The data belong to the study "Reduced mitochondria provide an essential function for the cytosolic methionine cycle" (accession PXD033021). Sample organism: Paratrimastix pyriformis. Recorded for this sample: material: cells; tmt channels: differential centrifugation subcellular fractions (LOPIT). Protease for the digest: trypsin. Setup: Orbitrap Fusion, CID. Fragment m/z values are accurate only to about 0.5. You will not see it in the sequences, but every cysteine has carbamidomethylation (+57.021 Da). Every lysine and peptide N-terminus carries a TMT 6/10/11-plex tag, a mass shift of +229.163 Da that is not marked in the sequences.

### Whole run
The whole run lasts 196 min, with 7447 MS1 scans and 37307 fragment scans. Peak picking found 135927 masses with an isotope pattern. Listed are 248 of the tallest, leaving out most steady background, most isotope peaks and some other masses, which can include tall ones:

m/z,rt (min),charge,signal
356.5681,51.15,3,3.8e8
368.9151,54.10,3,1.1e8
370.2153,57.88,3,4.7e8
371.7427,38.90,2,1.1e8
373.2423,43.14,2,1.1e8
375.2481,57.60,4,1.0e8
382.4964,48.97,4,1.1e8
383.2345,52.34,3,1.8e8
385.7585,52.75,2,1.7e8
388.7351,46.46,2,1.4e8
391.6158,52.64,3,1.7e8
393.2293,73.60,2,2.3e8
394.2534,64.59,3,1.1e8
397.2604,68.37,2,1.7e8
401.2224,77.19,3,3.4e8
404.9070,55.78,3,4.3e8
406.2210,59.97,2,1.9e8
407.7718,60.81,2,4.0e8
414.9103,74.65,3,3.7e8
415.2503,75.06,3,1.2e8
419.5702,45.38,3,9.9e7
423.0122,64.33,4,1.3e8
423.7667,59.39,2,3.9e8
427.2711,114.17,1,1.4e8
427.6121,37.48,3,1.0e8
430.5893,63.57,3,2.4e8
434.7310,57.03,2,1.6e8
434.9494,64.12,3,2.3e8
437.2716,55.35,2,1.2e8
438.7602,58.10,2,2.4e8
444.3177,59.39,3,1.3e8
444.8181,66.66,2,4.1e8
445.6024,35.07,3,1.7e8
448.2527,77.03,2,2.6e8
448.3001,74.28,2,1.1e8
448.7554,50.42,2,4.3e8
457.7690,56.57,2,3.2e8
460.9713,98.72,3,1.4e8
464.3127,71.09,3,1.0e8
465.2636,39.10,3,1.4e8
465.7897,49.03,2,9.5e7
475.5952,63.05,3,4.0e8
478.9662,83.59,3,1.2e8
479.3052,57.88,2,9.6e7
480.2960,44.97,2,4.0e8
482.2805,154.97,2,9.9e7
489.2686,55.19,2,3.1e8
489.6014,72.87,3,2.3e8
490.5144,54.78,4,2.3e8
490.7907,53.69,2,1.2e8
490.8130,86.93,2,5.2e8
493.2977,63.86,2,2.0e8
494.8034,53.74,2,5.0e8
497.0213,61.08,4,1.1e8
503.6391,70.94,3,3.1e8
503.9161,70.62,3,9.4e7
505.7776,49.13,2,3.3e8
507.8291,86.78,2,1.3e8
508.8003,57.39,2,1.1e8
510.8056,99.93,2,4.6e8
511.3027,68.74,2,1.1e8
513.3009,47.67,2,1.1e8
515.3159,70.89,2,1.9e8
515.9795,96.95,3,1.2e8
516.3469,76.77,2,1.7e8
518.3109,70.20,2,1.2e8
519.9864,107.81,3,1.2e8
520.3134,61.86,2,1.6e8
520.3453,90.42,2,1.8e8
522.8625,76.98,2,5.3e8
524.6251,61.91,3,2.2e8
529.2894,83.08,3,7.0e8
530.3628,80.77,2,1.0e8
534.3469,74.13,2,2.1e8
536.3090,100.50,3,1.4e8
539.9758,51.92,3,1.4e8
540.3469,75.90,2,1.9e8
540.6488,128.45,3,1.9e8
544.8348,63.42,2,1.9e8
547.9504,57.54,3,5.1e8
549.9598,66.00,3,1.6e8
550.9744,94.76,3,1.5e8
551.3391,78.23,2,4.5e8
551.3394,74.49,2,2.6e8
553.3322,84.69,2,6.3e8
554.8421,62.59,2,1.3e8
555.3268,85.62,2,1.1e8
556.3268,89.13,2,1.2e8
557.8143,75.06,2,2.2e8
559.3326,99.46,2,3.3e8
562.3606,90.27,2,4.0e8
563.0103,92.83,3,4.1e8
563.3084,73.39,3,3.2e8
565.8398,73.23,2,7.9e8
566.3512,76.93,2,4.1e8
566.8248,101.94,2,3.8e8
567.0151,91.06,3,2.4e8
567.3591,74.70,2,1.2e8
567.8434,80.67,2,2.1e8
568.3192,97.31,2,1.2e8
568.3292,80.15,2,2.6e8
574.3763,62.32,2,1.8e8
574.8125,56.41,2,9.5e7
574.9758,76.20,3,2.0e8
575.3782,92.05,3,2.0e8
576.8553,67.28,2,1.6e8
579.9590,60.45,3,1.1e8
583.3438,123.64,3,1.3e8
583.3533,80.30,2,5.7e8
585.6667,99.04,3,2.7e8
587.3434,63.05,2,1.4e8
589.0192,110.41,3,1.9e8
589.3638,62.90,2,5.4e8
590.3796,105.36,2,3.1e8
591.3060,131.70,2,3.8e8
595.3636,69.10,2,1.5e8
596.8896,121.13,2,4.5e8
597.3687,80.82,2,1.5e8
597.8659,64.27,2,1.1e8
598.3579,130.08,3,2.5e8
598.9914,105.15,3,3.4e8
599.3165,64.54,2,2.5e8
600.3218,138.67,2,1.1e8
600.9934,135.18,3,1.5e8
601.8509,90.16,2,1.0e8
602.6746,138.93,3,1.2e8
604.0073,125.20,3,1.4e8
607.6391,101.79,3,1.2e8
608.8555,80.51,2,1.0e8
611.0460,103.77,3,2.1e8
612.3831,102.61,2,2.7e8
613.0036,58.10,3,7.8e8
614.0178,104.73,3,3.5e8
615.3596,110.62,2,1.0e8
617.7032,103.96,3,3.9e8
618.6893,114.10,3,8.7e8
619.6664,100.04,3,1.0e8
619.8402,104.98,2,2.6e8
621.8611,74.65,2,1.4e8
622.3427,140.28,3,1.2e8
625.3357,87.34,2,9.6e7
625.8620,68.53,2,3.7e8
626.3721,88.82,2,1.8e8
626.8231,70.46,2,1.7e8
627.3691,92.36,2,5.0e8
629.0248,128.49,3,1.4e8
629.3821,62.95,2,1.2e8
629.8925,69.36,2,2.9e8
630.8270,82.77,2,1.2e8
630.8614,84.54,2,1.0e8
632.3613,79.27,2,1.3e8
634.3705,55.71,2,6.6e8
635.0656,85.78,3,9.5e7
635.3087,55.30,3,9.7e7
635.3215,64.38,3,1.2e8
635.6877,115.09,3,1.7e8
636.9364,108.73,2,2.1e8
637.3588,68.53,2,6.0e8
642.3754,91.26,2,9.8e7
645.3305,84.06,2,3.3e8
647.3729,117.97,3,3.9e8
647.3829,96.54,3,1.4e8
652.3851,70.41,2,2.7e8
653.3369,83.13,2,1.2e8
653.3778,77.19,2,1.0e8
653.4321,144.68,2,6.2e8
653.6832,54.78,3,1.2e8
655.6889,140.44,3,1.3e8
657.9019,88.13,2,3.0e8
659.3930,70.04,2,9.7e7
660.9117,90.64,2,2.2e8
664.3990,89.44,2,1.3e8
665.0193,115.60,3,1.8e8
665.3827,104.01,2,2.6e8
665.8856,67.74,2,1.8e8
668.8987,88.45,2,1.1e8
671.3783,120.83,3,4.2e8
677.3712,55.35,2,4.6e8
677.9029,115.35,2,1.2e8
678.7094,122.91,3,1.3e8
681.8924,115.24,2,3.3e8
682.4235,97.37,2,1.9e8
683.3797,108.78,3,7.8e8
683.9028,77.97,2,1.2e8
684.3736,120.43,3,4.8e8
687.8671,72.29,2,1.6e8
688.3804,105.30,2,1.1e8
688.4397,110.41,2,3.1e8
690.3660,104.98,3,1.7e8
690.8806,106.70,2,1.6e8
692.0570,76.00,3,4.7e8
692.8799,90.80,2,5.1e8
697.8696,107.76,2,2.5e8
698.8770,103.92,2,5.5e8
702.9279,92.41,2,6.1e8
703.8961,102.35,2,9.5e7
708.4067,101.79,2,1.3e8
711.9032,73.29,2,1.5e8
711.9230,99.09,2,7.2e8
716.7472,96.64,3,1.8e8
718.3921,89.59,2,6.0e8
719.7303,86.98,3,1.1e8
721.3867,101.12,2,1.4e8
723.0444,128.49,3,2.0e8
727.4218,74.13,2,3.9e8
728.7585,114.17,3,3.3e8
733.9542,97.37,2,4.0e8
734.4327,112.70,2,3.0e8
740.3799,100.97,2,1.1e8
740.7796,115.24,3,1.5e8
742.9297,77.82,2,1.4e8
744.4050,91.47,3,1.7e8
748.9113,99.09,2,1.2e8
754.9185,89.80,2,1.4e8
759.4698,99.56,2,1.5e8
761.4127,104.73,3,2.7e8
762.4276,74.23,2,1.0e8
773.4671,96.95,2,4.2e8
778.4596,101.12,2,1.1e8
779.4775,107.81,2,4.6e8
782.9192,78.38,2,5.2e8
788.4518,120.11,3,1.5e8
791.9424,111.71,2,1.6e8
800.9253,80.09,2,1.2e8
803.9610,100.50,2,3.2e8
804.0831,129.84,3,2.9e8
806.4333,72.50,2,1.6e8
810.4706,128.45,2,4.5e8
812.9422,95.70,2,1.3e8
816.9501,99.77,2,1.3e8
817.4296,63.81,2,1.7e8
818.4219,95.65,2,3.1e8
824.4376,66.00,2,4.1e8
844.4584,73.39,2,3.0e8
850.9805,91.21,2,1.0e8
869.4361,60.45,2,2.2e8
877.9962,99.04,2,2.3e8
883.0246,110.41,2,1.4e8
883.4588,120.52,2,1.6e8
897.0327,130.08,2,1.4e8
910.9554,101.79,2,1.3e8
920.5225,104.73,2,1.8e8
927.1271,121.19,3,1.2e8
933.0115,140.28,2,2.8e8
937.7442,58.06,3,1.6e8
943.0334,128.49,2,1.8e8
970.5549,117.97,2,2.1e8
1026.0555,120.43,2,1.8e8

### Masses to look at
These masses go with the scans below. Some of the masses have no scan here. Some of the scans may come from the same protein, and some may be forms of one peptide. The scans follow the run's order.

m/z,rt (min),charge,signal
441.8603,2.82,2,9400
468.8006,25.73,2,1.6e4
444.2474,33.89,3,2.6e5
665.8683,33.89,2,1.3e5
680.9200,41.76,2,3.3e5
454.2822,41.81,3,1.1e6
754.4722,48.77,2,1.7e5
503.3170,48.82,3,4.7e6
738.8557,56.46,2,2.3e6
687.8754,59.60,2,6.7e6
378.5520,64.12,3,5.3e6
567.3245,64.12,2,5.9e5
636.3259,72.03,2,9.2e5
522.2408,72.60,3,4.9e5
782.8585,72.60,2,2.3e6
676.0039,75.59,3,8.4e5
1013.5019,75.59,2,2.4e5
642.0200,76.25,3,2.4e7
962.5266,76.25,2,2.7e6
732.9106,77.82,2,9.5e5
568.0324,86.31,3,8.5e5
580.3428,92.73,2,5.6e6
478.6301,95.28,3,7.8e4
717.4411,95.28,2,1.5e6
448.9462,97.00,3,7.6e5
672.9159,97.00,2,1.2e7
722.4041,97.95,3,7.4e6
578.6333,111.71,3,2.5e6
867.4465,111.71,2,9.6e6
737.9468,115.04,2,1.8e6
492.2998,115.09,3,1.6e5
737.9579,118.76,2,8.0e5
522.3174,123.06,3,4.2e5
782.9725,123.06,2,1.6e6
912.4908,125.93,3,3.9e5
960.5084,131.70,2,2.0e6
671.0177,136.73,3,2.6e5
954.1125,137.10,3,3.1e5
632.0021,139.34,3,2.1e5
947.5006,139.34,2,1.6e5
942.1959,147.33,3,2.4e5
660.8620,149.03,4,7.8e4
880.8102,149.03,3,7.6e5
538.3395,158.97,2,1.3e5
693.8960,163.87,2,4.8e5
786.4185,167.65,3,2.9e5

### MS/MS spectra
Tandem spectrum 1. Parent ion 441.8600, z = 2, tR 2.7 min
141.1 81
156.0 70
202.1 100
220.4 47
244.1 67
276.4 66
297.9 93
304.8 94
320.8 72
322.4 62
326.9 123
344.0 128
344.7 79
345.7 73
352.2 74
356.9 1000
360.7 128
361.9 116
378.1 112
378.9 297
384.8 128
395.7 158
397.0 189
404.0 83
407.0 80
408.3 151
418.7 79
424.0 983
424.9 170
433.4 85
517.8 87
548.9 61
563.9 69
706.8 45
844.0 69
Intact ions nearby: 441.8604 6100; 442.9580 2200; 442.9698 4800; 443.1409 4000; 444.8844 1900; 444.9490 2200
Candidates: unknown

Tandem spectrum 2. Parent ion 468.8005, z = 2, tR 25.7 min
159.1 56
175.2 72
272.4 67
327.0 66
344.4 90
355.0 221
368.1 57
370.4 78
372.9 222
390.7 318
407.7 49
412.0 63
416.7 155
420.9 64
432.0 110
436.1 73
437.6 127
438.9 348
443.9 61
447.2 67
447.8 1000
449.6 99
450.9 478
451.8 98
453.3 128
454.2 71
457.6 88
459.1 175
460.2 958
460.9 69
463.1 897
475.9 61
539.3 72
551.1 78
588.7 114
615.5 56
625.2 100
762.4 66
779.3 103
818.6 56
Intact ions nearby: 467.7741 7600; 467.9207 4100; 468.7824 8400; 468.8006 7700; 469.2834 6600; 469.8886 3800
Candidates: no confident match

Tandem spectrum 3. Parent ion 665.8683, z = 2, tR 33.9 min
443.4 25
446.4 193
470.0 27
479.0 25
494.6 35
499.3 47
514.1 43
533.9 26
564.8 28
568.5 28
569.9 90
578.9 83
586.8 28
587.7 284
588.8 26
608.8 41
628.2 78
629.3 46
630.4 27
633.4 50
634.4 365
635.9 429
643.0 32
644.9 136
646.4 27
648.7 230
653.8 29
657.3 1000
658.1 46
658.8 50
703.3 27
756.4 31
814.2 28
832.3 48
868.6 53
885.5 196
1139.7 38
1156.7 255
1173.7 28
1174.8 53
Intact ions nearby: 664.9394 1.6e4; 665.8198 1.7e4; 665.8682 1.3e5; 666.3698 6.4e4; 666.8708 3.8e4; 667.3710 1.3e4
Candidates:
- LREQEAAER (98%)
Source protein: Cilia- and flagella-associated protein 45 (PAPYR_4908, A0ABQ8UL05)
Peak annotations:
657.3 parent-18(2+)
1156.7 b(8)
885.5 b(5)
446.4 y(4)
569.9 b(8)-18(2+)
578.9 b(8)(2+)
628.2 b(3)
868.6 b(5)-17
832.3 y(7)
499.3 b(2)
1139.7 b(8)-17
756.4 b(4)
703.3 y(6)

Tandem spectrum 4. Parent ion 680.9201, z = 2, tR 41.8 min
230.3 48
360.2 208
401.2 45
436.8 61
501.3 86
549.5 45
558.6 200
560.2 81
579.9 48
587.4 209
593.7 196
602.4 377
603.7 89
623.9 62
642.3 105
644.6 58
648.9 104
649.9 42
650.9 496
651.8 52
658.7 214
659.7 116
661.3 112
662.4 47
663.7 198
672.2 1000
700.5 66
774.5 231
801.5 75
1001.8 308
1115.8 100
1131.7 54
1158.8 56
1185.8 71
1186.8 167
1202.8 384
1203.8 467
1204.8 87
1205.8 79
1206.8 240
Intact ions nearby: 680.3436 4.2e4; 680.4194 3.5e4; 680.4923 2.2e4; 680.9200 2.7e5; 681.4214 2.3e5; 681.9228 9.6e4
Candidates:
- KLTAENAR (99%)
Source protein: G protein gamma domain-containing protein (PAPYR_4966, A0ABQ8UIW3)
Peak annotations:
672.2 parent-18(2+)
1001.8 b(5)
774.5 y(7)
587.4 b(1)
360.2 y(3)
558.6 b(6)(2+)
1186.8 b(7)
661.3 y(6)
1115.8 b(6)
501.3 b(5)(2+)
560.2 y(5)
801.5 b(3)
700.5 b(2)
1158.8 a(7)
662.4 y(6)+i

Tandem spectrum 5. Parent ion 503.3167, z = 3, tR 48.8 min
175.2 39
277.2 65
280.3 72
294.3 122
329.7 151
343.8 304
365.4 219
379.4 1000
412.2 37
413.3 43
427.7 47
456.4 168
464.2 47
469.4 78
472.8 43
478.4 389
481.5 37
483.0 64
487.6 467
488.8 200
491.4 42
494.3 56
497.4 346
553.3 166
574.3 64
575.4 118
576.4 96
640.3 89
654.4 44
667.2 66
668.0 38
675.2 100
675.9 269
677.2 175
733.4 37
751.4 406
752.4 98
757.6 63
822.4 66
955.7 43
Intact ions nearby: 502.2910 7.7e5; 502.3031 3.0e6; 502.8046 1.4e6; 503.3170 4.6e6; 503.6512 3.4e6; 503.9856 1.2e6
Candidates:
- KVAPTPPPSR (99%)
Source protein: Translation initiation factor 4E (PAPYR_155, A0ABQ8UZE5)
Peak annotations:
379.4 b(3)(2+)
751.4 y(7)
478.4 b(5)(2+)
497.4 parent-18(3+)
343.8 b(2)(2+)
456.4 y(4)
553.3 y(5)
294.3 b(1)(2+)
575.4 b(7)(2+)
752.4 y(7)+i
469.4 b(5)-18(2+)
822.4 y(8)
277.2 y(5)(2+)
757.6 b(3)
427.7 b(4)(2+)
654.4 y(6)
955.7 b(5)
175.2 y(1)
733.4 y(7)-18

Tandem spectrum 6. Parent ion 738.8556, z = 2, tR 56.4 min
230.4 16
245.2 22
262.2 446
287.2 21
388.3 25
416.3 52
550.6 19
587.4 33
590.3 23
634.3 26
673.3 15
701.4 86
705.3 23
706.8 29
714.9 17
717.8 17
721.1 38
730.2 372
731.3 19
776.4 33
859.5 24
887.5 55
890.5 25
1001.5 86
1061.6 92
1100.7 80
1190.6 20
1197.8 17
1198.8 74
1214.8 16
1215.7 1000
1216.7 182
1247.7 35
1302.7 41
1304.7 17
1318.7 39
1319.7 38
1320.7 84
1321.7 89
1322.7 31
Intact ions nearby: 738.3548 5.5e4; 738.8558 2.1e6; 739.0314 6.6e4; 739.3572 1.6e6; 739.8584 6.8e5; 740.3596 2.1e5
Candidates:
- GEGNNWNVDSR (99%)
Source protein: Protein transport protein SEC13 (PAPYR_3823, A0ABQ8ULM1)
Peak annotations:
1215.7 b(9)
262.2 y(2)
730.2 parent-18(2+)
1216.7 b(9)+i
1061.6 y(9)
701.4 b(5)
1001.5 b(7)
1100.7 b(8)
887.5 b(6)
416.3 b(2)
1302.7 b(10)
587.4 b(4)
776.4 y(6)
388.3 a(2)
890.5 y(7)
859.5 a(6)
590.3 y(5)
245.2 y(2)-17
287.2 b(1)

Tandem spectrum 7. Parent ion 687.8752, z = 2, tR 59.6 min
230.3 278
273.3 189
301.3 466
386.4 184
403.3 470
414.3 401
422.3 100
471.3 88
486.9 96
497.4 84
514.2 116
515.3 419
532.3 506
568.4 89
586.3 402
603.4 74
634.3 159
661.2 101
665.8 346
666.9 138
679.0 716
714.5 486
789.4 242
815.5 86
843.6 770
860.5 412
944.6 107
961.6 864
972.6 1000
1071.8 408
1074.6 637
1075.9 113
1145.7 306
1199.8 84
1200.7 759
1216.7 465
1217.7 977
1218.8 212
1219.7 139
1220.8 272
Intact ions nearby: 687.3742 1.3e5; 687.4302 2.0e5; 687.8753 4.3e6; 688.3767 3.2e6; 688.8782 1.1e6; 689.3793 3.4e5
Candidates:
- ALTAQEEVER (99%)
Source protein: Cilia- and flagella-associated protein 45 (PAPYR_4908, A0ABQ8UL05)
Peak annotations:
972.6 b(7)
961.6 y(8)
843.6 b(6)
1200.7 b(9)
679.0 parent-18(2+)
1074.6 y(9)
532.3 y(4)
714.5 b(5)
403.3 y(3)
301.3 b(1)
515.3 b(3)
860.5 y(7)
1071.8 b(8)
586.3 b(4)
414.3 b(2)
789.4 y(6)
273.3 a(1)
386.4 a(2)
944.6 a(7) or y(8)-17
661.2 y(5)
568.4 b(4)-18
815.5 a(6)
497.4 b(3)-18

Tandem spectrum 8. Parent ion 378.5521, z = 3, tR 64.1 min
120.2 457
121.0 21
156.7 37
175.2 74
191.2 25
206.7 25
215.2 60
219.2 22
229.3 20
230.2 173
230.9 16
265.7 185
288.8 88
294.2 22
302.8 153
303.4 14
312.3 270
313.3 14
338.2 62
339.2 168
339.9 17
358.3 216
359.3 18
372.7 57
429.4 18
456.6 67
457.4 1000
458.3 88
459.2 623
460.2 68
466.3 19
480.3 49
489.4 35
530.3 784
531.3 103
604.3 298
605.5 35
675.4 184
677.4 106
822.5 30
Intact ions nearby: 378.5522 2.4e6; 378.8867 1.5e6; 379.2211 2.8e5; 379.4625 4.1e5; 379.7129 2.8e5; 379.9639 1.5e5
Candidates:
- QVFAFHR (99%)
Source protein: Phosphatidylethanolamine N-methyltransferase (PAPYR_4904, A0ABQ8UNN4)
Peak annotations:
457.4 b(2)
530.3 y(4)
459.2 y(3)
120.2 imm. F
604.3 b(3)
312.3 y(2)
358.3 b(1)
265.7 y(4)(2+)
675.4 b(4)
230.2 y(3)(2+)
339.2 y(5)(2+)
302.8 b(3)(2+)
677.4 y(5)
531.3 y(4)+i
458.3 b(2)+i
175.2 y(1)
460.2 y(3)+i
338.2 b(4)(2+)
372.7 parent-18(3+)
480.3 b(6)(2+)
156.7 y(2)(2+)
605.5 b(3)+i
822.5 b(5)
294.2 y(2)-18
429.4 a(2)
359.3 b(1)+i

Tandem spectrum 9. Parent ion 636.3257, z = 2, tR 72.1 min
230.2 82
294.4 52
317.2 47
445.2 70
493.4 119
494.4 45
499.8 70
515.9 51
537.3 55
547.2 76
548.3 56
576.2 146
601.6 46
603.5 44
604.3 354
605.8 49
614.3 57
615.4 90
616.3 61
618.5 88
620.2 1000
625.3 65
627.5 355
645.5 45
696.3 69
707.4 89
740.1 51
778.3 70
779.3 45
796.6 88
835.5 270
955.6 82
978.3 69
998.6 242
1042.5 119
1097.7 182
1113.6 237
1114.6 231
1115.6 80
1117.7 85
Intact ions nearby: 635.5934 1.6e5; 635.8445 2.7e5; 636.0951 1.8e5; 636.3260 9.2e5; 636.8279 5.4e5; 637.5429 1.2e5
Candidates:
- SQMMQYVR (99%)
Source protein: Uncharacterized protein (PAPYR_6916, A0ABQ8ULB2)
Peak annotations:
627.5 parent-18(2+)
835.5 b(5)
998.6 b(6)
1097.7 b(7)
576.2 b(3)
707.4 b(4)
955.6 y(7)
445.2 b(2)
696.3 y(5)
317.2 b(1)

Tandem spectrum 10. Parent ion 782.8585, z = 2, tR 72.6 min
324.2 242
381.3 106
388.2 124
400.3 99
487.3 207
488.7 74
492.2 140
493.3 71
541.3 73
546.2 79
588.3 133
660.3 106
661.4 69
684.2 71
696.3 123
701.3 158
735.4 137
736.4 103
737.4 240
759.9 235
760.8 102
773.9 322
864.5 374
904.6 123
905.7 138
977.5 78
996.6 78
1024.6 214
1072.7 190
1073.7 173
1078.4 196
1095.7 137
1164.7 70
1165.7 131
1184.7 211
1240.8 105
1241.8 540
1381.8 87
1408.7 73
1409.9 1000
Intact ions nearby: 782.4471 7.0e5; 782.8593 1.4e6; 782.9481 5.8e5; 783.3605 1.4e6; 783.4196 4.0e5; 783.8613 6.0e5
Candidates:
- SAVTFECCGPAH (99%)
Source protein: ABM domain-containing protein (PAPYR_4513, A0ABQ8URU5)
Peak annotations:
1409.9 b(11)
1241.8 b(9)
864.5 b(6)
773.9 parent-18(2+)
324.2 y(3)
1024.6 b(7)
1184.7 b(8)
487.3 b(3)
1078.4 y(9)
701.3 y(6)
735.4 b(5)
588.3 b(4)
388.2 b(2)
381.3 y(4)
977.5 y(8)
996.6 a(7)
541.3 y(5)

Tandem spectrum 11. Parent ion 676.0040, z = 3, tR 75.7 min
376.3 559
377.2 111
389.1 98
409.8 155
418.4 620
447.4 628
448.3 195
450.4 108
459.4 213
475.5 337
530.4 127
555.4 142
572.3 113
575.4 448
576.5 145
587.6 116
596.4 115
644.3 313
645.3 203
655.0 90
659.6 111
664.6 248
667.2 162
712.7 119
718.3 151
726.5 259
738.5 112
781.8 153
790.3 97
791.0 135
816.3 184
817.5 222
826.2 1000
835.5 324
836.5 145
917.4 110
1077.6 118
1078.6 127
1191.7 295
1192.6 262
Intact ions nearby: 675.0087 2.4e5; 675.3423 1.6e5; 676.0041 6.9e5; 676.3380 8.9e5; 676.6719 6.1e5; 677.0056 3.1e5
Candidates:
- N(deam)GAVDETCNPYQAK (95%)
Source protein: Cathepsin Z (PAPYR_4217, A0ABQ8UMX5)
Peak annotations:
826.2 b(13)(2+)
447.4 y(2)
418.4 y(5)(2+)
376.3 y(1)
575.4 y(3)
475.5 y(6)(2+)
835.5 y(5)
1191.7 b(9)
1192.6 b(9)+i
726.5 b(11)(2+)
817.5 y(5)-18
459.4 b(7)(2+)
448.3 y(2)+i
816.3 b(6)
836.5 y(5)+i
576.5 y(3)+i
555.4 y(7)(2+)
530.4 b(8)-18(2+)
1077.6 b(8)
596.4 b(9)(2+)
572.3 b(4)
738.5 y(4)
377.2 y(1)+i
917.4 b(7)
450.4 b(7)-18(2+)
790.3 b(12)(2+)

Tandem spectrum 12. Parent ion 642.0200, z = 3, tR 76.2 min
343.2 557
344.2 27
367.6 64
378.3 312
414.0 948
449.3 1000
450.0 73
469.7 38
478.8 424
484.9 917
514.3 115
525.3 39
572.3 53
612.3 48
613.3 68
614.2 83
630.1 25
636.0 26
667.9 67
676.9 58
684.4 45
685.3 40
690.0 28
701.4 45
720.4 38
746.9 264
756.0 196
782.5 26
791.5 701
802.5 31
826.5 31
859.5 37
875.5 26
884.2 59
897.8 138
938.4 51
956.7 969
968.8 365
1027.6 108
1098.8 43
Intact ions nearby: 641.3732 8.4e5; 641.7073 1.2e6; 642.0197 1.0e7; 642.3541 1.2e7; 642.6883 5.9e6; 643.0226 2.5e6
Candidates:
- AAAAVAAAAAPGTESAAPAR (99%)
Source protein: Translation initiation factor 4E (PAPYR_155, A0ABQ8UZE5)
Peak annotations:
449.3 b(9)(2+)
956.7 y(10)
414.0 y(4) or b(8)(2+)
484.9 b(10)(2+)
791.5 b(17)(2+)
343.2 y(3)
478.8 y(10)(2+)
968.8 b(10)
378.3 b(7)(2+)
746.9 b(16)-18(2+)
756.0 b(16)(2+)
897.8 b(9)
514.3 b(4) or y(11)(2+)
1027.6 y(11)
613.3 b(5)
667.9 b(14)-18(2+)
676.9 b(14)(2+)
572.3 y(6)
701.4 y(7)
720.4 b(15)(2+)
859.5 y(9)
802.5 y(8)
826.5 b(8)
875.5 b(19)(2+)
782.5 b(17)-18(2+)

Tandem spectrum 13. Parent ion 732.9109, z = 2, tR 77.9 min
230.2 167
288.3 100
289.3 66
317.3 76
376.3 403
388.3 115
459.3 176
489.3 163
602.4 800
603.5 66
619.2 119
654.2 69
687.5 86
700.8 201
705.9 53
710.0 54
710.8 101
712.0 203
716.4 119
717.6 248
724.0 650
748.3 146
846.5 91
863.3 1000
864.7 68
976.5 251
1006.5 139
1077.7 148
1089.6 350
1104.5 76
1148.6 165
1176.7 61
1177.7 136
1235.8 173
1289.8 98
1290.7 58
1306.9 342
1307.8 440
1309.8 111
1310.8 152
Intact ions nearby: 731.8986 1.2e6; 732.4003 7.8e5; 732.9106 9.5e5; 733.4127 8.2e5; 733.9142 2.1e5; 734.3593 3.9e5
Candidates:
- SAACEDLIK (99%)
Source protein: G protein gamma domain-containing protein (PAPYR_4966, A0ABQ8UIW3)
Peak annotations:
863.3 b(6)
602.4 y(3)
724.0 parent-18(2+)
376.3 y(1)
1089.6 b(8)
976.5 b(7)
717.6 y(4)
459.3 b(3)
1148.6 y(8)
489.3 y(2)
1077.7 y(7)
748.3 b(5)
1006.5 y(6)
619.2 b(4)
388.3 b(2)
846.5 y(5)
317.3 b(1)
603.5 y(3)+i

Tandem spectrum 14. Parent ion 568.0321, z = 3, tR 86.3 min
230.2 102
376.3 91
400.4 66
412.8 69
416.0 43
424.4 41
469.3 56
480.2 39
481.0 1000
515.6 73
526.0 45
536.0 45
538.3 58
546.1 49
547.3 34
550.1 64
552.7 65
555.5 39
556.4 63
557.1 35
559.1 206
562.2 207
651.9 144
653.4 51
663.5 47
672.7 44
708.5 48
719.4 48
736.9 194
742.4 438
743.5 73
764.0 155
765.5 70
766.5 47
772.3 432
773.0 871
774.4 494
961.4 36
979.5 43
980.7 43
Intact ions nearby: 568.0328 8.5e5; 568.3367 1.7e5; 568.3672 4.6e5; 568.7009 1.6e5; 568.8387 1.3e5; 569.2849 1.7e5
Candidates:
- GLGGIDLNKK (99%)
Source protein: UDP-N-acetylglucosamine--dolichyl-phosphate N-acetylglucosaminephosphotransferase (PAPYR_813, A0ABQ8UUJ2)
Peak annotations:
481.0 y(4)(2+)
742.4 b(6)
562.2 parent-18(3+)
651.9 y(8)(2+)
376.3 y(1)
743.5 b(6)+i
400.4 b(2)
538.3 y(5)(2+)
708.5 y(9)(2+)
424.4 y(3)(2+)

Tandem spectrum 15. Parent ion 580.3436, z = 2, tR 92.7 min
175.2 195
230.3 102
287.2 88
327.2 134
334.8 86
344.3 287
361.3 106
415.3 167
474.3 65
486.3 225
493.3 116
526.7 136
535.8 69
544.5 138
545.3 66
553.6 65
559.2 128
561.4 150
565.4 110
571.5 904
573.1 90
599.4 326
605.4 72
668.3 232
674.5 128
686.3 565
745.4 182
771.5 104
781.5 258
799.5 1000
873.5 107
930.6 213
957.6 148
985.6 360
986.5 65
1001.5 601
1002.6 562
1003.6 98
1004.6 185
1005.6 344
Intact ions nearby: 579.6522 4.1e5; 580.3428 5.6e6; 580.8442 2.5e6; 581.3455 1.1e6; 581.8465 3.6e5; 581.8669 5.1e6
Candidates:
- GQALSLWR (99%)
Source protein: Phosphatidylethanolamine N-methyltransferase (PAPYR_4904, A0ABQ8UNN4)
Peak annotations:
799.5 b(6)
571.5 parent-18(2+)
686.3 b(5)
985.6 b(7)
599.4 b(4)
781.5 b(6)-18
668.3 b(5)-18
486.3 b(3)
175.2 y(1)
745.4 y(6)
415.3 b(2)
561.4 y(4)
957.6 a(7)
674.5 y(5)
873.5 y(7)
361.3 y(2)
771.5 a(6)
287.2 b(1)
986.5 b(7)+i
474.3 y(3)

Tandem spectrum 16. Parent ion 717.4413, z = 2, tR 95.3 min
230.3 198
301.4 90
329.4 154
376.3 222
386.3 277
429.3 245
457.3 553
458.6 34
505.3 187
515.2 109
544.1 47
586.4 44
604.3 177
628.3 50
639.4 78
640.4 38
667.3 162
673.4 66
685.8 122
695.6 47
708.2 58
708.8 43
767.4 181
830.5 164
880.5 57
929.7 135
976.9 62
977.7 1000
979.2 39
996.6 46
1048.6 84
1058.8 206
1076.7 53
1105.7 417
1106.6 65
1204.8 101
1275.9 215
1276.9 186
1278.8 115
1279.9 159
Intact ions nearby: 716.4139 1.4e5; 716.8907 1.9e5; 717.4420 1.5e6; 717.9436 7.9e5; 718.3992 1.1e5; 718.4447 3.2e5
Candidates:
- VGAPLYVEK (99%)
Source protein: Uncharacterized protein (PAPYR_2631, A0ABQ8UQQ4)
Peak annotations:
977.7 y(6)
457.3 b(3)
1105.7 y(8)
386.3 b(2)
429.3 a(3)
376.3 y(1)
1058.8 b(8)
505.3 y(2)
767.4 y(4)
604.3 y(3)
830.5 b(6)
667.3 b(5)
329.4 b(1)
929.7 b(7)
301.4 a(1)
1048.6 y(7)
639.4 a(5)
1106.6 y(8)+i
880.5 y(5)
586.4 y(3)-18

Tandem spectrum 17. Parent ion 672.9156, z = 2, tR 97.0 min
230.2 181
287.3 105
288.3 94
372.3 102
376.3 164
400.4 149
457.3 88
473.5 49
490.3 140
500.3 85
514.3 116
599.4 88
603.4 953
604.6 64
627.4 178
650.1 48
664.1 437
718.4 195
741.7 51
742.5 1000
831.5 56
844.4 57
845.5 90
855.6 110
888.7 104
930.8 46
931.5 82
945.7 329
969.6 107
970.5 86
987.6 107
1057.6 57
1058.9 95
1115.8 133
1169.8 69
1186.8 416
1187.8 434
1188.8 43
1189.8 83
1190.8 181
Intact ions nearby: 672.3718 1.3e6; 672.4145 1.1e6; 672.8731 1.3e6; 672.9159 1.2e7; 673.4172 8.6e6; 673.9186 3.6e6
Compared with scan 14, this peptide measures about 357.26 Da lighter. Recurring here: that scan's b(2), b(6) and y(1).
Candidates:
- GLGGIDLNK (99%)
Source protein: UDP-N-acetylglucosamine--dolichyl-phosphate N-acetylglucosaminephosphotransferase (PAPYR_813, A0ABQ8UUJ2)
Peak annotations:
742.5 b(6)
603.4 y(3)
664.1 parent-18(2+)
945.7 y(7)
718.4 y(4)
627.4 b(5)
376.3 y(1)
400.4 b(2)
490.3 y(2)
514.3 b(4)
855.6 b(7)
969.6 b(8)
287.3 b(1)
888.7 y(6)
372.3 a(2)
1058.9 y(8)
457.3 b(3)
599.4 a(5)
604.6 y(3)+i
831.5 y(5)

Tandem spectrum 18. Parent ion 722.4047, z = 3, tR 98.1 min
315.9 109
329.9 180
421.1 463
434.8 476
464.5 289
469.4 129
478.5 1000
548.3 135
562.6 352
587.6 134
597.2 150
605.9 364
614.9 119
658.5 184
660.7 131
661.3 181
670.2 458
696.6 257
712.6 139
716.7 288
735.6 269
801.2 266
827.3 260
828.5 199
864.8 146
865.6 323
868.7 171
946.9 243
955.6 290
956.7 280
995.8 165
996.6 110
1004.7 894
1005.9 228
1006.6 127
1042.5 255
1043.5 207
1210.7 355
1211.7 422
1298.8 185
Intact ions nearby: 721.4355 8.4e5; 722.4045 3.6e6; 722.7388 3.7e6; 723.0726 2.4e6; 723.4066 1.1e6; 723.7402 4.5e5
Candidates:
- KAPLSPASQMMQYVR (99%)
Source protein: Uncharacterized protein (PAPYR_6916, A0ABQ8ULB2)
Peak annotations:
478.5 y(7)(2+) or b(5)(2+)
434.8 b(4)(2+)
670.2 b(9)(2+)
605.9 y(10)(2+) or b(8)(2+)
1210.7 y(10) or b(8)
562.6 b(7)(2+)
955.6 b(5) or y(7)
716.7 parent-18(3+)
735.6 b(10)(2+)
801.2 b(11)(2+)
827.3 y(6)
1042.5 y(8)
946.9 b(13)(2+)
1043.5 y(8)+i
658.5 b(2)
329.9 b(2)(2+)
868.7 b(4)
548.3 y(4)-17 or y(9)-18(2+)
587.6 b(1)

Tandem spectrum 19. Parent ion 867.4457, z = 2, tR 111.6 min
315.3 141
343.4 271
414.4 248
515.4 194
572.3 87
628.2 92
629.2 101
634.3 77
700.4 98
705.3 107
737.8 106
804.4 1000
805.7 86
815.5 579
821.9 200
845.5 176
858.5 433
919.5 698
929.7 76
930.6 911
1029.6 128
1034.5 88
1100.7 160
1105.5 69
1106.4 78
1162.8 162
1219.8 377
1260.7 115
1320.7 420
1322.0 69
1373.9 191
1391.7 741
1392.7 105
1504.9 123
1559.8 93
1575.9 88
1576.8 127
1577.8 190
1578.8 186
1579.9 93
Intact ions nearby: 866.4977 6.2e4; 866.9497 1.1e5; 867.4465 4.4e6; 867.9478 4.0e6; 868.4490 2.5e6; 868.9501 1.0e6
Candidates:
- IATGGADDVACIWR (99%)
Source protein: Protein transport protein SEC13 (PAPYR_3823, A0ABQ8ULM1)
Peak annotations:
804.4 y(6)
930.6 b(8)
1391.7 y(13)
919.5 y(7)
815.5 b(7)
858.5 parent-18(2+)
1320.7 y(12)
1219.8 y(11)
343.4 b(1)
414.4 b(2)
515.4 b(3)
1373.9 b(12)
1162.8 y(10)
1100.7 b(10)
315.3 a(1)
1029.6 b(9)
1260.7 b(11)
705.3 y(5)
1392.7 y(13)+i
700.4 b(6)
1559.8 b(13)
1034.5 y(8)
634.3 y(4)
1105.5 y(9)

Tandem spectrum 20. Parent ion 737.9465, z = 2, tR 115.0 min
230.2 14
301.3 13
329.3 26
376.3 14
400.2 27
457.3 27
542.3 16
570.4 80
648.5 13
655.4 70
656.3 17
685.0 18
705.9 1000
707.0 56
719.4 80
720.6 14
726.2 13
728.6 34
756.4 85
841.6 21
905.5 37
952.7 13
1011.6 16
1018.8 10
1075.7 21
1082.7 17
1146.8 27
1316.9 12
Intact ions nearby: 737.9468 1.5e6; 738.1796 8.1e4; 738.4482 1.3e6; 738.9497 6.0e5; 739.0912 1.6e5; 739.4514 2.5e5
Candidates:
- VAGLWPVM(ox)K (99%)
Source protein: Uncharacterized protein (PAPYR_6916, A0ABQ8ULB2)
Peak annotations:
756.4 b(5)
719.4 y(4)
570.4 b(4)
905.5 y(5)
728.6 a(5)
400.2 b(2)
1146.8 y(8)
457.3 b(3)
329.3 b(1)
1075.7 y(7)
720.6 y(4)+i
376.3 y(1)
952.7 b(7)

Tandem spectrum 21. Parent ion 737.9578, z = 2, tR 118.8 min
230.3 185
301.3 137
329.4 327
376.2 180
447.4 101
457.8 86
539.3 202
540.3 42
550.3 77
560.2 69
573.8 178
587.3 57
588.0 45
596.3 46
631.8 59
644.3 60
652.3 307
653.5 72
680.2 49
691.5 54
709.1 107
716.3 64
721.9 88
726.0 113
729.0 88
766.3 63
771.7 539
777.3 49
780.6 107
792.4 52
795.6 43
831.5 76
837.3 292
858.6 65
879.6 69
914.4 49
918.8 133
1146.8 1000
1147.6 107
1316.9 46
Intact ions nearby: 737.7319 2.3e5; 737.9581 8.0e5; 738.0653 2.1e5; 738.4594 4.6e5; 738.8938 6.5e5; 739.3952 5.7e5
Candidates:
- VPGLSTMLAK (99%)
Source protein: Vesicle transport protein (PAPYR_432, A0ABQ8UVP5)
Peak annotations:
1146.8 y(9)
329.4 b(1)
376.2 y(1)
573.8 y(9)(2+)
301.3 a(1)
1147.6 y(9)+i
447.4 y(2)
729.0 parent-18(2+)
879.6 y(6)
691.5 y(4)
792.4 y(5)

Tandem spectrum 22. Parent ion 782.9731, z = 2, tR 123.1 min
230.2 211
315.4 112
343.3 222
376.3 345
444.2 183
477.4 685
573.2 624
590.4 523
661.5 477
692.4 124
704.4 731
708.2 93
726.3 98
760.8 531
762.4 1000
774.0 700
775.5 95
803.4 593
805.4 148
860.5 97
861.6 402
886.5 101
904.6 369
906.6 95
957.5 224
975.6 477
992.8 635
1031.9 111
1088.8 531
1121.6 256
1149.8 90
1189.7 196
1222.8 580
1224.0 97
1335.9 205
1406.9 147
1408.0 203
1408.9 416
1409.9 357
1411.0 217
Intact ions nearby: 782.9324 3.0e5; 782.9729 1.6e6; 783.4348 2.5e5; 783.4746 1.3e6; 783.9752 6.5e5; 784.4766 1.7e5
Candidates:
- LTEMVTAITK (99%)
Source protein: Ubiquitin-activating enzyme E1 1 (PAPYR_7230, A0ABQ8UG07)
Peak annotations:
762.4 y(5)
704.4 b(4)
774.0 parent-18(2+)
477.4 y(2)
992.8 y(7)
573.2 b(3)
803.4 b(5)
1222.8 y(9)
1088.8 b(8)
590.4 y(3)
661.5 y(4)
975.6 b(7)
861.6 y(6)
904.6 b(6)
376.3 y(1)
1121.6 y(8)
957.5 b(7)-18
343.3 b(1)
1189.7 b(9)
444.2 b(2)
315.4 a(1)
886.5 b(6)-18
1224.0 y(9)+i

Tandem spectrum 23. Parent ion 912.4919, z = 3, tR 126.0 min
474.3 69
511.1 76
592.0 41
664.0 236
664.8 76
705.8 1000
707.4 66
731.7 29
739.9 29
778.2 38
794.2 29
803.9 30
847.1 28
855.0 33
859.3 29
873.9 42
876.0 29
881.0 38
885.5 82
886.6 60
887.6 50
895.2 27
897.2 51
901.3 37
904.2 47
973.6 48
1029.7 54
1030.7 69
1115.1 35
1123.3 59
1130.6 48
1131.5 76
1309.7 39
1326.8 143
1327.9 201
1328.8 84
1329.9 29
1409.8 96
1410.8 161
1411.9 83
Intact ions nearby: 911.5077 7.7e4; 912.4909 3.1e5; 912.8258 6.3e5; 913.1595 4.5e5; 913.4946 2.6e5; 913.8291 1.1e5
Candidates:
- AATAYAQIYNLPVTGSPNSIEVAR (90%)
Source protein: Ubiquitin-activating enzyme E1 1 (PAPYR_7230, A0ABQ8UG07)
Peak annotations:
705.8 b(11)(2+)
664.0 y(13)(2+)
1326.8 y(13)
1409.8 b(11)
885.5 y(8)
474.3 y(4)
707.4 b(5)
886.6 y(8)+i
1029.7 y(10)
1130.6 y(11)
1309.7 y(13)-17

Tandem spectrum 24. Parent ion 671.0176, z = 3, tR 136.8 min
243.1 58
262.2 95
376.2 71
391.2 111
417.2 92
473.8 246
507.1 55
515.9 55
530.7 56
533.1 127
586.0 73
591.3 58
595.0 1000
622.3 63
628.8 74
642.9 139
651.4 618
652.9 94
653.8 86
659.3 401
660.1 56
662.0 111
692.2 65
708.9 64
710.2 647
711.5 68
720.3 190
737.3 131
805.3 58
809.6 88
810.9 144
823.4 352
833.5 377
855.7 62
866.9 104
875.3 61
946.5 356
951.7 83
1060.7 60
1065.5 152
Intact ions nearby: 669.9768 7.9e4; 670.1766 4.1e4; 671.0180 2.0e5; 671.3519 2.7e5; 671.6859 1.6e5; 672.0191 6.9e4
Candidates:
- TM(ox)LELLNQLDGFESR (99%)
Source protein: 26S proteasome regulatory subunit 7 (PAPYR_10543, A0ABQ8U9I3)
Peak annotations:
595.0 b(8)(2+)
710.2 y(6)
651.4 b(9)(2+)
833.5 b(5)
946.5 b(6)
823.4 y(7)
473.8 b(6)(2+)
720.3 b(4)
1065.5 y(9)
810.9 b(12)(2+)
737.3 b(11)(2+)
533.1 y(9)(2+)
391.2 y(3)
262.2 y(2)
951.7 y(8)
586.0 b(8)-18(2+)
708.9 b(10)(2+)
1060.7 b(7)
591.3 b(3)
530.7 b(7)(2+)

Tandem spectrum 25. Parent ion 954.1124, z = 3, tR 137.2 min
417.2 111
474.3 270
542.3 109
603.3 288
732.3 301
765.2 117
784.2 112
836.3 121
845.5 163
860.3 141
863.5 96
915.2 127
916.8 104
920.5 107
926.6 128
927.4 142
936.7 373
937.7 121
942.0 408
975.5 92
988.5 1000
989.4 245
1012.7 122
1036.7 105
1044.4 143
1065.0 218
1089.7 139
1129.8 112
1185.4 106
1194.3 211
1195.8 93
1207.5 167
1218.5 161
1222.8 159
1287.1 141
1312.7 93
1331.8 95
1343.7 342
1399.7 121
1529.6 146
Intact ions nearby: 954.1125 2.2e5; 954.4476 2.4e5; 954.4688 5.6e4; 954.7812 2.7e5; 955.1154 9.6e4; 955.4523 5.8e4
Candidates:
- LESWDQPEEGEIEDELEEGEIR (99%)
Source protein: Translation initiation factor 4E (PAPYR_155, A0ABQ8UZE5)
Peak annotations:
988.5 b(6)
936.7 y(16)(2+)
1343.7 b(21)(2+) or b(9)
732.3 y(6)
603.3 y(5)
474.3 y(4)
989.4 b(6)+i
1065.0 b(16)(2+)
1194.3 b(18)(2+)
845.5 y(7)
1218.5 y(10)
1222.8 b(19)(2+)
1529.6 b(11)
860.3 b(5)
1287.1 b(20)(2+)
1089.7 y(9)
765.2 b(11)(2+)
1129.8 b(17)(2+)
417.2 y(3)
1331.8 y(11)

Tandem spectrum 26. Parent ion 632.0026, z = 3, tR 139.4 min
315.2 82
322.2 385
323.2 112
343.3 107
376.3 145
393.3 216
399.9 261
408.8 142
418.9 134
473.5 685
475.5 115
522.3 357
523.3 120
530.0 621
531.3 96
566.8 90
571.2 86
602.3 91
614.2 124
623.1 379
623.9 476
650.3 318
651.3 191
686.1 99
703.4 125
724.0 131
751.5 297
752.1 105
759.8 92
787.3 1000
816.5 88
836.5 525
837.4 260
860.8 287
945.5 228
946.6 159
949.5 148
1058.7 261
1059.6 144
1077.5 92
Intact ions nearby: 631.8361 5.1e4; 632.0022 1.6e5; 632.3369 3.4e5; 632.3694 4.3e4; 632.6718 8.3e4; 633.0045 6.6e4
Candidates:
- ETAATLELWQEAFR (99%)
Source protein: Uncharacterized protein (PAPYR_4018, A0ABQ8UPH4)
Peak annotations:
787.3 b(12)(2+)
473.5 b(7)(2+)
530.0 b(8)(2+)
836.5 y(6)
322.2 y(2)
623.1 b(9)(2+)
522.3 y(4)
650.3 y(5)
751.5 b(11)(2+)
860.8 b(13)(2+)
1058.7 b(8)
837.4 y(6)+i
945.5 b(7)
393.3 y(3)
946.6 b(7)+i
949.5 y(7)
1059.6 b(8)+i
418.9 y(6)(2+)
703.4 b(5)
523.3 y(4)+i
475.5 y(7)(2+)
531.3 b(3)
602.3 b(4)
816.5 b(6)

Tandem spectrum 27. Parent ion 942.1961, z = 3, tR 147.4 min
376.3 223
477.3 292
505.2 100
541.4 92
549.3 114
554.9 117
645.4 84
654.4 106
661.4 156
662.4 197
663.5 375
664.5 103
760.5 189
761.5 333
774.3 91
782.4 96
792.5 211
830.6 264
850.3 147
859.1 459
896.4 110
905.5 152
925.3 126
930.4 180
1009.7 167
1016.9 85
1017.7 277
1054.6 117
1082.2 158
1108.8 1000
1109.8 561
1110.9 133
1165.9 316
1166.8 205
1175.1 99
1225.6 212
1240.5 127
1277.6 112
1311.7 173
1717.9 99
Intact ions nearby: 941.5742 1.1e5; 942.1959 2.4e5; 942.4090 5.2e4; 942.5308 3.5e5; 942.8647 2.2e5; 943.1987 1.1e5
Candidates:
- VVLLQNLVGPGEVDEQLEGETK (99%)
Source protein: UDP-glucose 6-dehydrogenase (PAPYR_48, A0ABQ8UUQ9)
Peak annotations:
1108.8 b(8)
1109.8 b(8)+i
859.1 y(14)(2+)
663.5 y(4)
1165.9 b(9) or b(20)-18(2+)
477.3 y(2)
830.6 y(13)(2+)
376.3 y(1)
1225.6 b(21)(2+)
792.5 y(5)
1009.7 b(7)
905.5 y(6)
554.9 b(8)(2+)
1277.6 y(9)
654.4 b(4)
664.5 y(4)+i
541.4 b(3)
645.4 y(4)-18

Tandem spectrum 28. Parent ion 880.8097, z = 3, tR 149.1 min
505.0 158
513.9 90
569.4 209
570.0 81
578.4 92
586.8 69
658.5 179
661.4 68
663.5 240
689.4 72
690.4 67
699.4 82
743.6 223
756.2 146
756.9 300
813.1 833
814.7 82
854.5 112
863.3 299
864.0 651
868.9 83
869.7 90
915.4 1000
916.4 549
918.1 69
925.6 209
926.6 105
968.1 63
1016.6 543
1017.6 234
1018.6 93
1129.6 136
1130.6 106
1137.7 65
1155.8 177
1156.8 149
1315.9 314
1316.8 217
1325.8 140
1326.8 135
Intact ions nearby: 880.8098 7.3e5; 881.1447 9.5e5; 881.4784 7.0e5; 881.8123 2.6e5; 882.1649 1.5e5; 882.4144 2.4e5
Candidates:
- VAVEALLTECPVLTPESQDALR (90%)
Source protein: LMBR1-like membrane protein (PAPYR_1670, A0ABQ8US63)
Peak annotations:
915.4 y(8) or y(16)(2+)
813.1 b(13)(2+)
864.0 b(14)(2+)
1016.6 y(9)
1315.9 b(10)
756.9 b(12)(2+)
663.5 y(12)(2+)
1017.6 y(9)+i
743.6 y(13)(2+)
1316.8 b(10)+i
925.6 b(7)
658.5 b(10)(2+)
1155.8 b(9)
1325.8 y(12)
1129.6 y(10)
1326.8 y(12)+i
854.5 b(14)-18(2+)
1130.6 y(10)+i
926.6 b(7)+i
699.4 b(5)
689.4 y(6)
1137.7 b(9)-18

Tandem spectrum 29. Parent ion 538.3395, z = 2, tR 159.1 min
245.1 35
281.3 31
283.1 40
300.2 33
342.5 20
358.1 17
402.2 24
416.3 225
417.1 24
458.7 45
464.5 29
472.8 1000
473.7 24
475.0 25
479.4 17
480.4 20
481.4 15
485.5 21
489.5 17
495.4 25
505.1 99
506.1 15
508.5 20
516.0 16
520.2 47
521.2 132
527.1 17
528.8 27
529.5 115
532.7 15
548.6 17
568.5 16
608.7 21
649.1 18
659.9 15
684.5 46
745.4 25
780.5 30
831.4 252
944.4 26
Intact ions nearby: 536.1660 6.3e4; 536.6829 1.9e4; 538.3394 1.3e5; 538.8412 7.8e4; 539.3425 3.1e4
Candidates: unknown

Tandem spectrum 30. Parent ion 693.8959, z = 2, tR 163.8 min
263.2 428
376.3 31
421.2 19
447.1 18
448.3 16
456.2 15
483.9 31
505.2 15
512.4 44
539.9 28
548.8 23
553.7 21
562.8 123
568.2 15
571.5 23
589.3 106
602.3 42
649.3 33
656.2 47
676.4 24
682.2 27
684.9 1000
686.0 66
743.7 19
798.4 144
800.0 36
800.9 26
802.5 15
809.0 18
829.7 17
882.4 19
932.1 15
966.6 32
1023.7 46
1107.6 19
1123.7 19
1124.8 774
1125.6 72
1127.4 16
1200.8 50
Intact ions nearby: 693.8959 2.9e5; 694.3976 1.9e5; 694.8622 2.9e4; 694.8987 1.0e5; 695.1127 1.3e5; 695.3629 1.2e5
Candidates:
- LLDLNPAGTPF (99%)
Source protein: Ubiquitin-activating enzyme E1 1 (PAPYR_7230, A0ABQ8UG07)
Peak annotations:
684.9 parent-18(2+)
1124.8 b(9)
263.2 y(2)
798.4 b(5) or y(8)-18
589.3 y(6)
1125.6 b(9)+i
1023.7 b(8)
966.6 b(7)

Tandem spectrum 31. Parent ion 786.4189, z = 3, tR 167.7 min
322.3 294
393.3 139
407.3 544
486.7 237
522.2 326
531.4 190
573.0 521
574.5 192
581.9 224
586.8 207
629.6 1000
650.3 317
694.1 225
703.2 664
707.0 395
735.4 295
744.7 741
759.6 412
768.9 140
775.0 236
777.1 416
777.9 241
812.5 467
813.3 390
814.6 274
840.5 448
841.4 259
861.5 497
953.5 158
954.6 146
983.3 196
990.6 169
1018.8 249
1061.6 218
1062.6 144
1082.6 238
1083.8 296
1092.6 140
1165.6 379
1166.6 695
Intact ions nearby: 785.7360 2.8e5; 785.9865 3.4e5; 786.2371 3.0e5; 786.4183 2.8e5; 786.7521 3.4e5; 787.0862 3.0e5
Candidates:
- FAQLETAATLELW(kyn)QEAFR (40%)
Source protein: Uncharacterized protein (PAPYR_4018, A0ABQ8UPH4), if the peptide is right
Peak annotations:
629.6 b(10)-18(2+)
703.2 b(11)(2+)
573.0 b(9)-18(2+)
840.5 y(6)
759.6 b(12)(2+)
522.2 y(4)
650.3 y(5)
322.3 y(2)
841.4 y(6)+i
1018.8 b(16)(2+)
1082.6 y(8)
694.1 b(11)-18(2+)
581.9 b(9)(2+)
1061.6 b(8)
983.3 b(15)(2+)
531.4 b(8)(2+)
990.6 b(7)
953.5 y(7)
1062.6 b(8)+i
1092.6 b(17)(2+)
393.3 y(3)

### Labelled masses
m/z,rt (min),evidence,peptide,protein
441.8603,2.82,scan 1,no label,-
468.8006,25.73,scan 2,no label,-
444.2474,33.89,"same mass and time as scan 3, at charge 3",LREQEAAER,Cilia- and flagella-associated protein 45 (A0ABQ8UL05)
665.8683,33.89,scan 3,LREQEAAER,Cilia- and flagella-associated protein 45 (A0ABQ8UL05)
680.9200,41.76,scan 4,KLTAENAR,G protein gamma domain-containing protein (A0ABQ8UIW3)
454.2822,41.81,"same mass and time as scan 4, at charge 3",KLTAENAR,G protein gamma domain-containing protein (A0ABQ8UIW3)
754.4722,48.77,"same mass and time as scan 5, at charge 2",KVAPTPPPSR,Translation initiation factor 4E (A0ABQ8UZE5)
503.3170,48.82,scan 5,KVAPTPPPSR,Translation initiation factor 4E (A0ABQ8UZE5)
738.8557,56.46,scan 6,GEGNNWNVDSR,Protein transport protein SEC13 (A0ABQ8ULM1)
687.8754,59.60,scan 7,ALTAQEEVER,Cilia- and flagella-associated protein 45 (A0ABQ8UL05)
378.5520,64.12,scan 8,QVFAFHR,Phosphatidylethanolamine N-methyltransferase (A0ABQ8UNN4)
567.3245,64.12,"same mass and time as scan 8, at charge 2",QVFAFHR,Phosphatidylethanolamine N-methyltransferase (A0ABQ8UNN4)
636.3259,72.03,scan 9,SQMMQYVR,Uncharacterized protein (A0ABQ8ULB2)
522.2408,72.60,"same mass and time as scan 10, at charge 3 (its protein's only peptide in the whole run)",SAVTFECCGPAH,ABM domain-containing protein (A0ABQ8URU5) (rests on one peptide)
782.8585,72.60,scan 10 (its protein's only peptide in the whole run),SAVTFECCGPAH,ABM domain-containing protein (A0ABQ8URU5) (rests on one peptide)
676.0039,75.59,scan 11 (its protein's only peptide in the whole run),N(deam)GAVDETCNPYQAK,Cathepsin Z (A0ABQ8UMX5) (rests on one peptide)
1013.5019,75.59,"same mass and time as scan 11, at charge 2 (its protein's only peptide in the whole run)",N(deam)GAVDETCNPYQAK,Cathepsin Z (A0ABQ8UMX5) (rests on one peptide)
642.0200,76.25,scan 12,AAAAVAAAAAPGTESAAPAR,Translation initiation factor 4E (A0ABQ8UZE5)
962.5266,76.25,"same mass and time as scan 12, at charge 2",AAAAVAAAAAPGTESAAPAR,Translation initiation factor 4E (A0ABQ8UZE5)
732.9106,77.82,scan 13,SAACEDLIK,G protein gamma domain-containing protein (A0ABQ8UIW3)
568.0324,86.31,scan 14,GLGGIDLNKK,UDP-N-acetylglucosamine--dolichyl-phosphate N-acetylglucosaminephosphotransferase (A0ABQ8UUJ2)
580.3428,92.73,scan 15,GQALSLWR,Phosphatidylethanolamine N-methyltransferase (A0ABQ8UNN4)
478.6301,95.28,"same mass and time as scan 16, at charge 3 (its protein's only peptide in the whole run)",VGAPLYVEK,Uncharacterized protein (A0ABQ8UQQ4) (rests on one peptide)
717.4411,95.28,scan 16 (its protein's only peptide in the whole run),VGAPLYVEK,Uncharacterized protein (A0ABQ8UQQ4) (rests on one peptide)
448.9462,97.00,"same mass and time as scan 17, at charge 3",GLGGIDLNK,UDP-N-acetylglucosamine--dolichyl-phosphate N-acetylglucosaminephosphotransferase (A0ABQ8UUJ2)
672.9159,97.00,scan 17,GLGGIDLNK,UDP-N-acetylglucosamine--dolichyl-phosphate N-acetylglucosaminephosphotransferase (A0ABQ8UUJ2)
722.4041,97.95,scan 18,KAPLSPASQMMQYVR,Uncharacterized protein (A0ABQ8ULB2)
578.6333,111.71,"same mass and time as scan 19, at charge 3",IATGGADDVACIWR,Protein transport protein SEC13 (A0ABQ8ULM1)
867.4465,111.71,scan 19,IATGGADDVACIWR,Protein transport protein SEC13 (A0ABQ8ULM1)
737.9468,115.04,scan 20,VAGLWPVM(ox)K,Uncharacterized protein (A0ABQ8ULB2)
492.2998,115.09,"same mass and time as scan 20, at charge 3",VAGLWPVM(ox)K,Uncharacterized protein (A0ABQ8ULB2)
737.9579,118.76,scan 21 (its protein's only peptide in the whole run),VPGLSTMLAK,Vesicle transport protein (A0ABQ8UVP5) (rests on one peptide)
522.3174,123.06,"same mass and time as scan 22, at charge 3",LTEMVTAITK,Ubiquitin-activating enzyme E1 1 (A0ABQ8UG07)
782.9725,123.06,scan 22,LTEMVTAITK,Ubiquitin-activating enzyme E1 1 (A0ABQ8UG07)
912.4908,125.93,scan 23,AATAYAQIYNLPVTGSPNSIEVAR,Ubiquitin-activating enzyme E1 1 (A0ABQ8UG07)
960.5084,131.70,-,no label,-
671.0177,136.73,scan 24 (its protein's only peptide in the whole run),TM(ox)LELLNQLDGFESR,26S proteasome regulatory subunit 7 (A0ABQ8U9I3) (rests on one peptide)
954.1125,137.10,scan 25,LESWDQPEEGEIEDELEEGEIR,Translation initiation factor 4E (A0ABQ8UZE5)
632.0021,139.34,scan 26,ETAATLELWQEAFR,Uncharacterized protein (A0ABQ8UPH4)
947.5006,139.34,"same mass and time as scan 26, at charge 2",ETAATLELWQEAFR,Uncharacterized protein (A0ABQ8UPH4)
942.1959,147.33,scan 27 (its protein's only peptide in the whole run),VVLLQNLVGPGEVDEQLEGETK,UDP-glucose 6-dehydrogenase (A0ABQ8UUQ9) (rests on one peptide)
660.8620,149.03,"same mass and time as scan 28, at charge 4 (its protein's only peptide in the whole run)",VAVEALLTECPVLTPESQDALR,LMBR1-like membrane protein (A0ABQ8US63) (rests on one peptide)
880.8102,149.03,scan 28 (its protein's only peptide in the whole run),VAVEALLTECPVLTPESQDALR,LMBR1-like membrane protein (A0ABQ8US63) (rests on one peptide)
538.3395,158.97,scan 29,no label,-
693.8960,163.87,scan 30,LLDLNPAGTPF,Ubiquitin-activating enzyme E1 1 (A0ABQ8UG07)
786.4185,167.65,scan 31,FAQLETAATLELW(kyn)QEAFR (only a guess),"Uncharacterized protein (A0ABQ8UPH4), if the peptide is right"

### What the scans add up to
- Scans 3 and 7: 2 peptides of Cilia- and flagella-associated protein 45 (PAPYR_4908, A0ABQ8UL05). These scans cover residues 164-173 and 198-206 of its 468 residues.
- Scans 4 and 13: 2 peptides of G protein gamma domain-containing protein (PAPYR_4966, A0ABQ8UIW3). These scans cover residues 41-48 and 63-71 of its 108 residues.
- Scans 5, 12 and 25: 3 peptides of Translation initiation factor 4E (PAPYR_155, A0ABQ8UZE5). These scans cover residues 524-545, 662-681 and 772-781 of its 875 residues.
- Scans 6 and 19: 2 peptides of Protein transport protein SEC13 (PAPYR_3823, A0ABQ8ULM1). These scans cover residues 200-210 and 245-258 of its 368 residues.
- Scans 8 and 15: 2 peptides of Phosphatidylethanolamine N-methyltransferase (PAPYR_4904, A0ABQ8UNN4). These scans cover residues 386-393 and 594-600 of its 792 residues.
- Scans 9, 18 and 20: 3 peptides of Uncharacterized protein (PAPYR_6916, A0ABQ8ULB2). These scans cover residues 193-207 and 343-351 of its 384 residues.
- Scans 14 and 17: 2 peptides of UDP-N-acetylglucosamine--dolichyl-phosphate N-acetylglucosaminephosphotransferase (PAPYR_813, A0ABQ8UUJ2). These scans cover residues 52-61 of its 3148 residues.
- Scans 22, 23 and 30: 3 peptides of Ubiquitin-activating enzyme E1 1 (PAPYR_7230, A0ABQ8UG07). These scans cover residues 671-681, 708-731 and 991-1000 of its 1047 residues.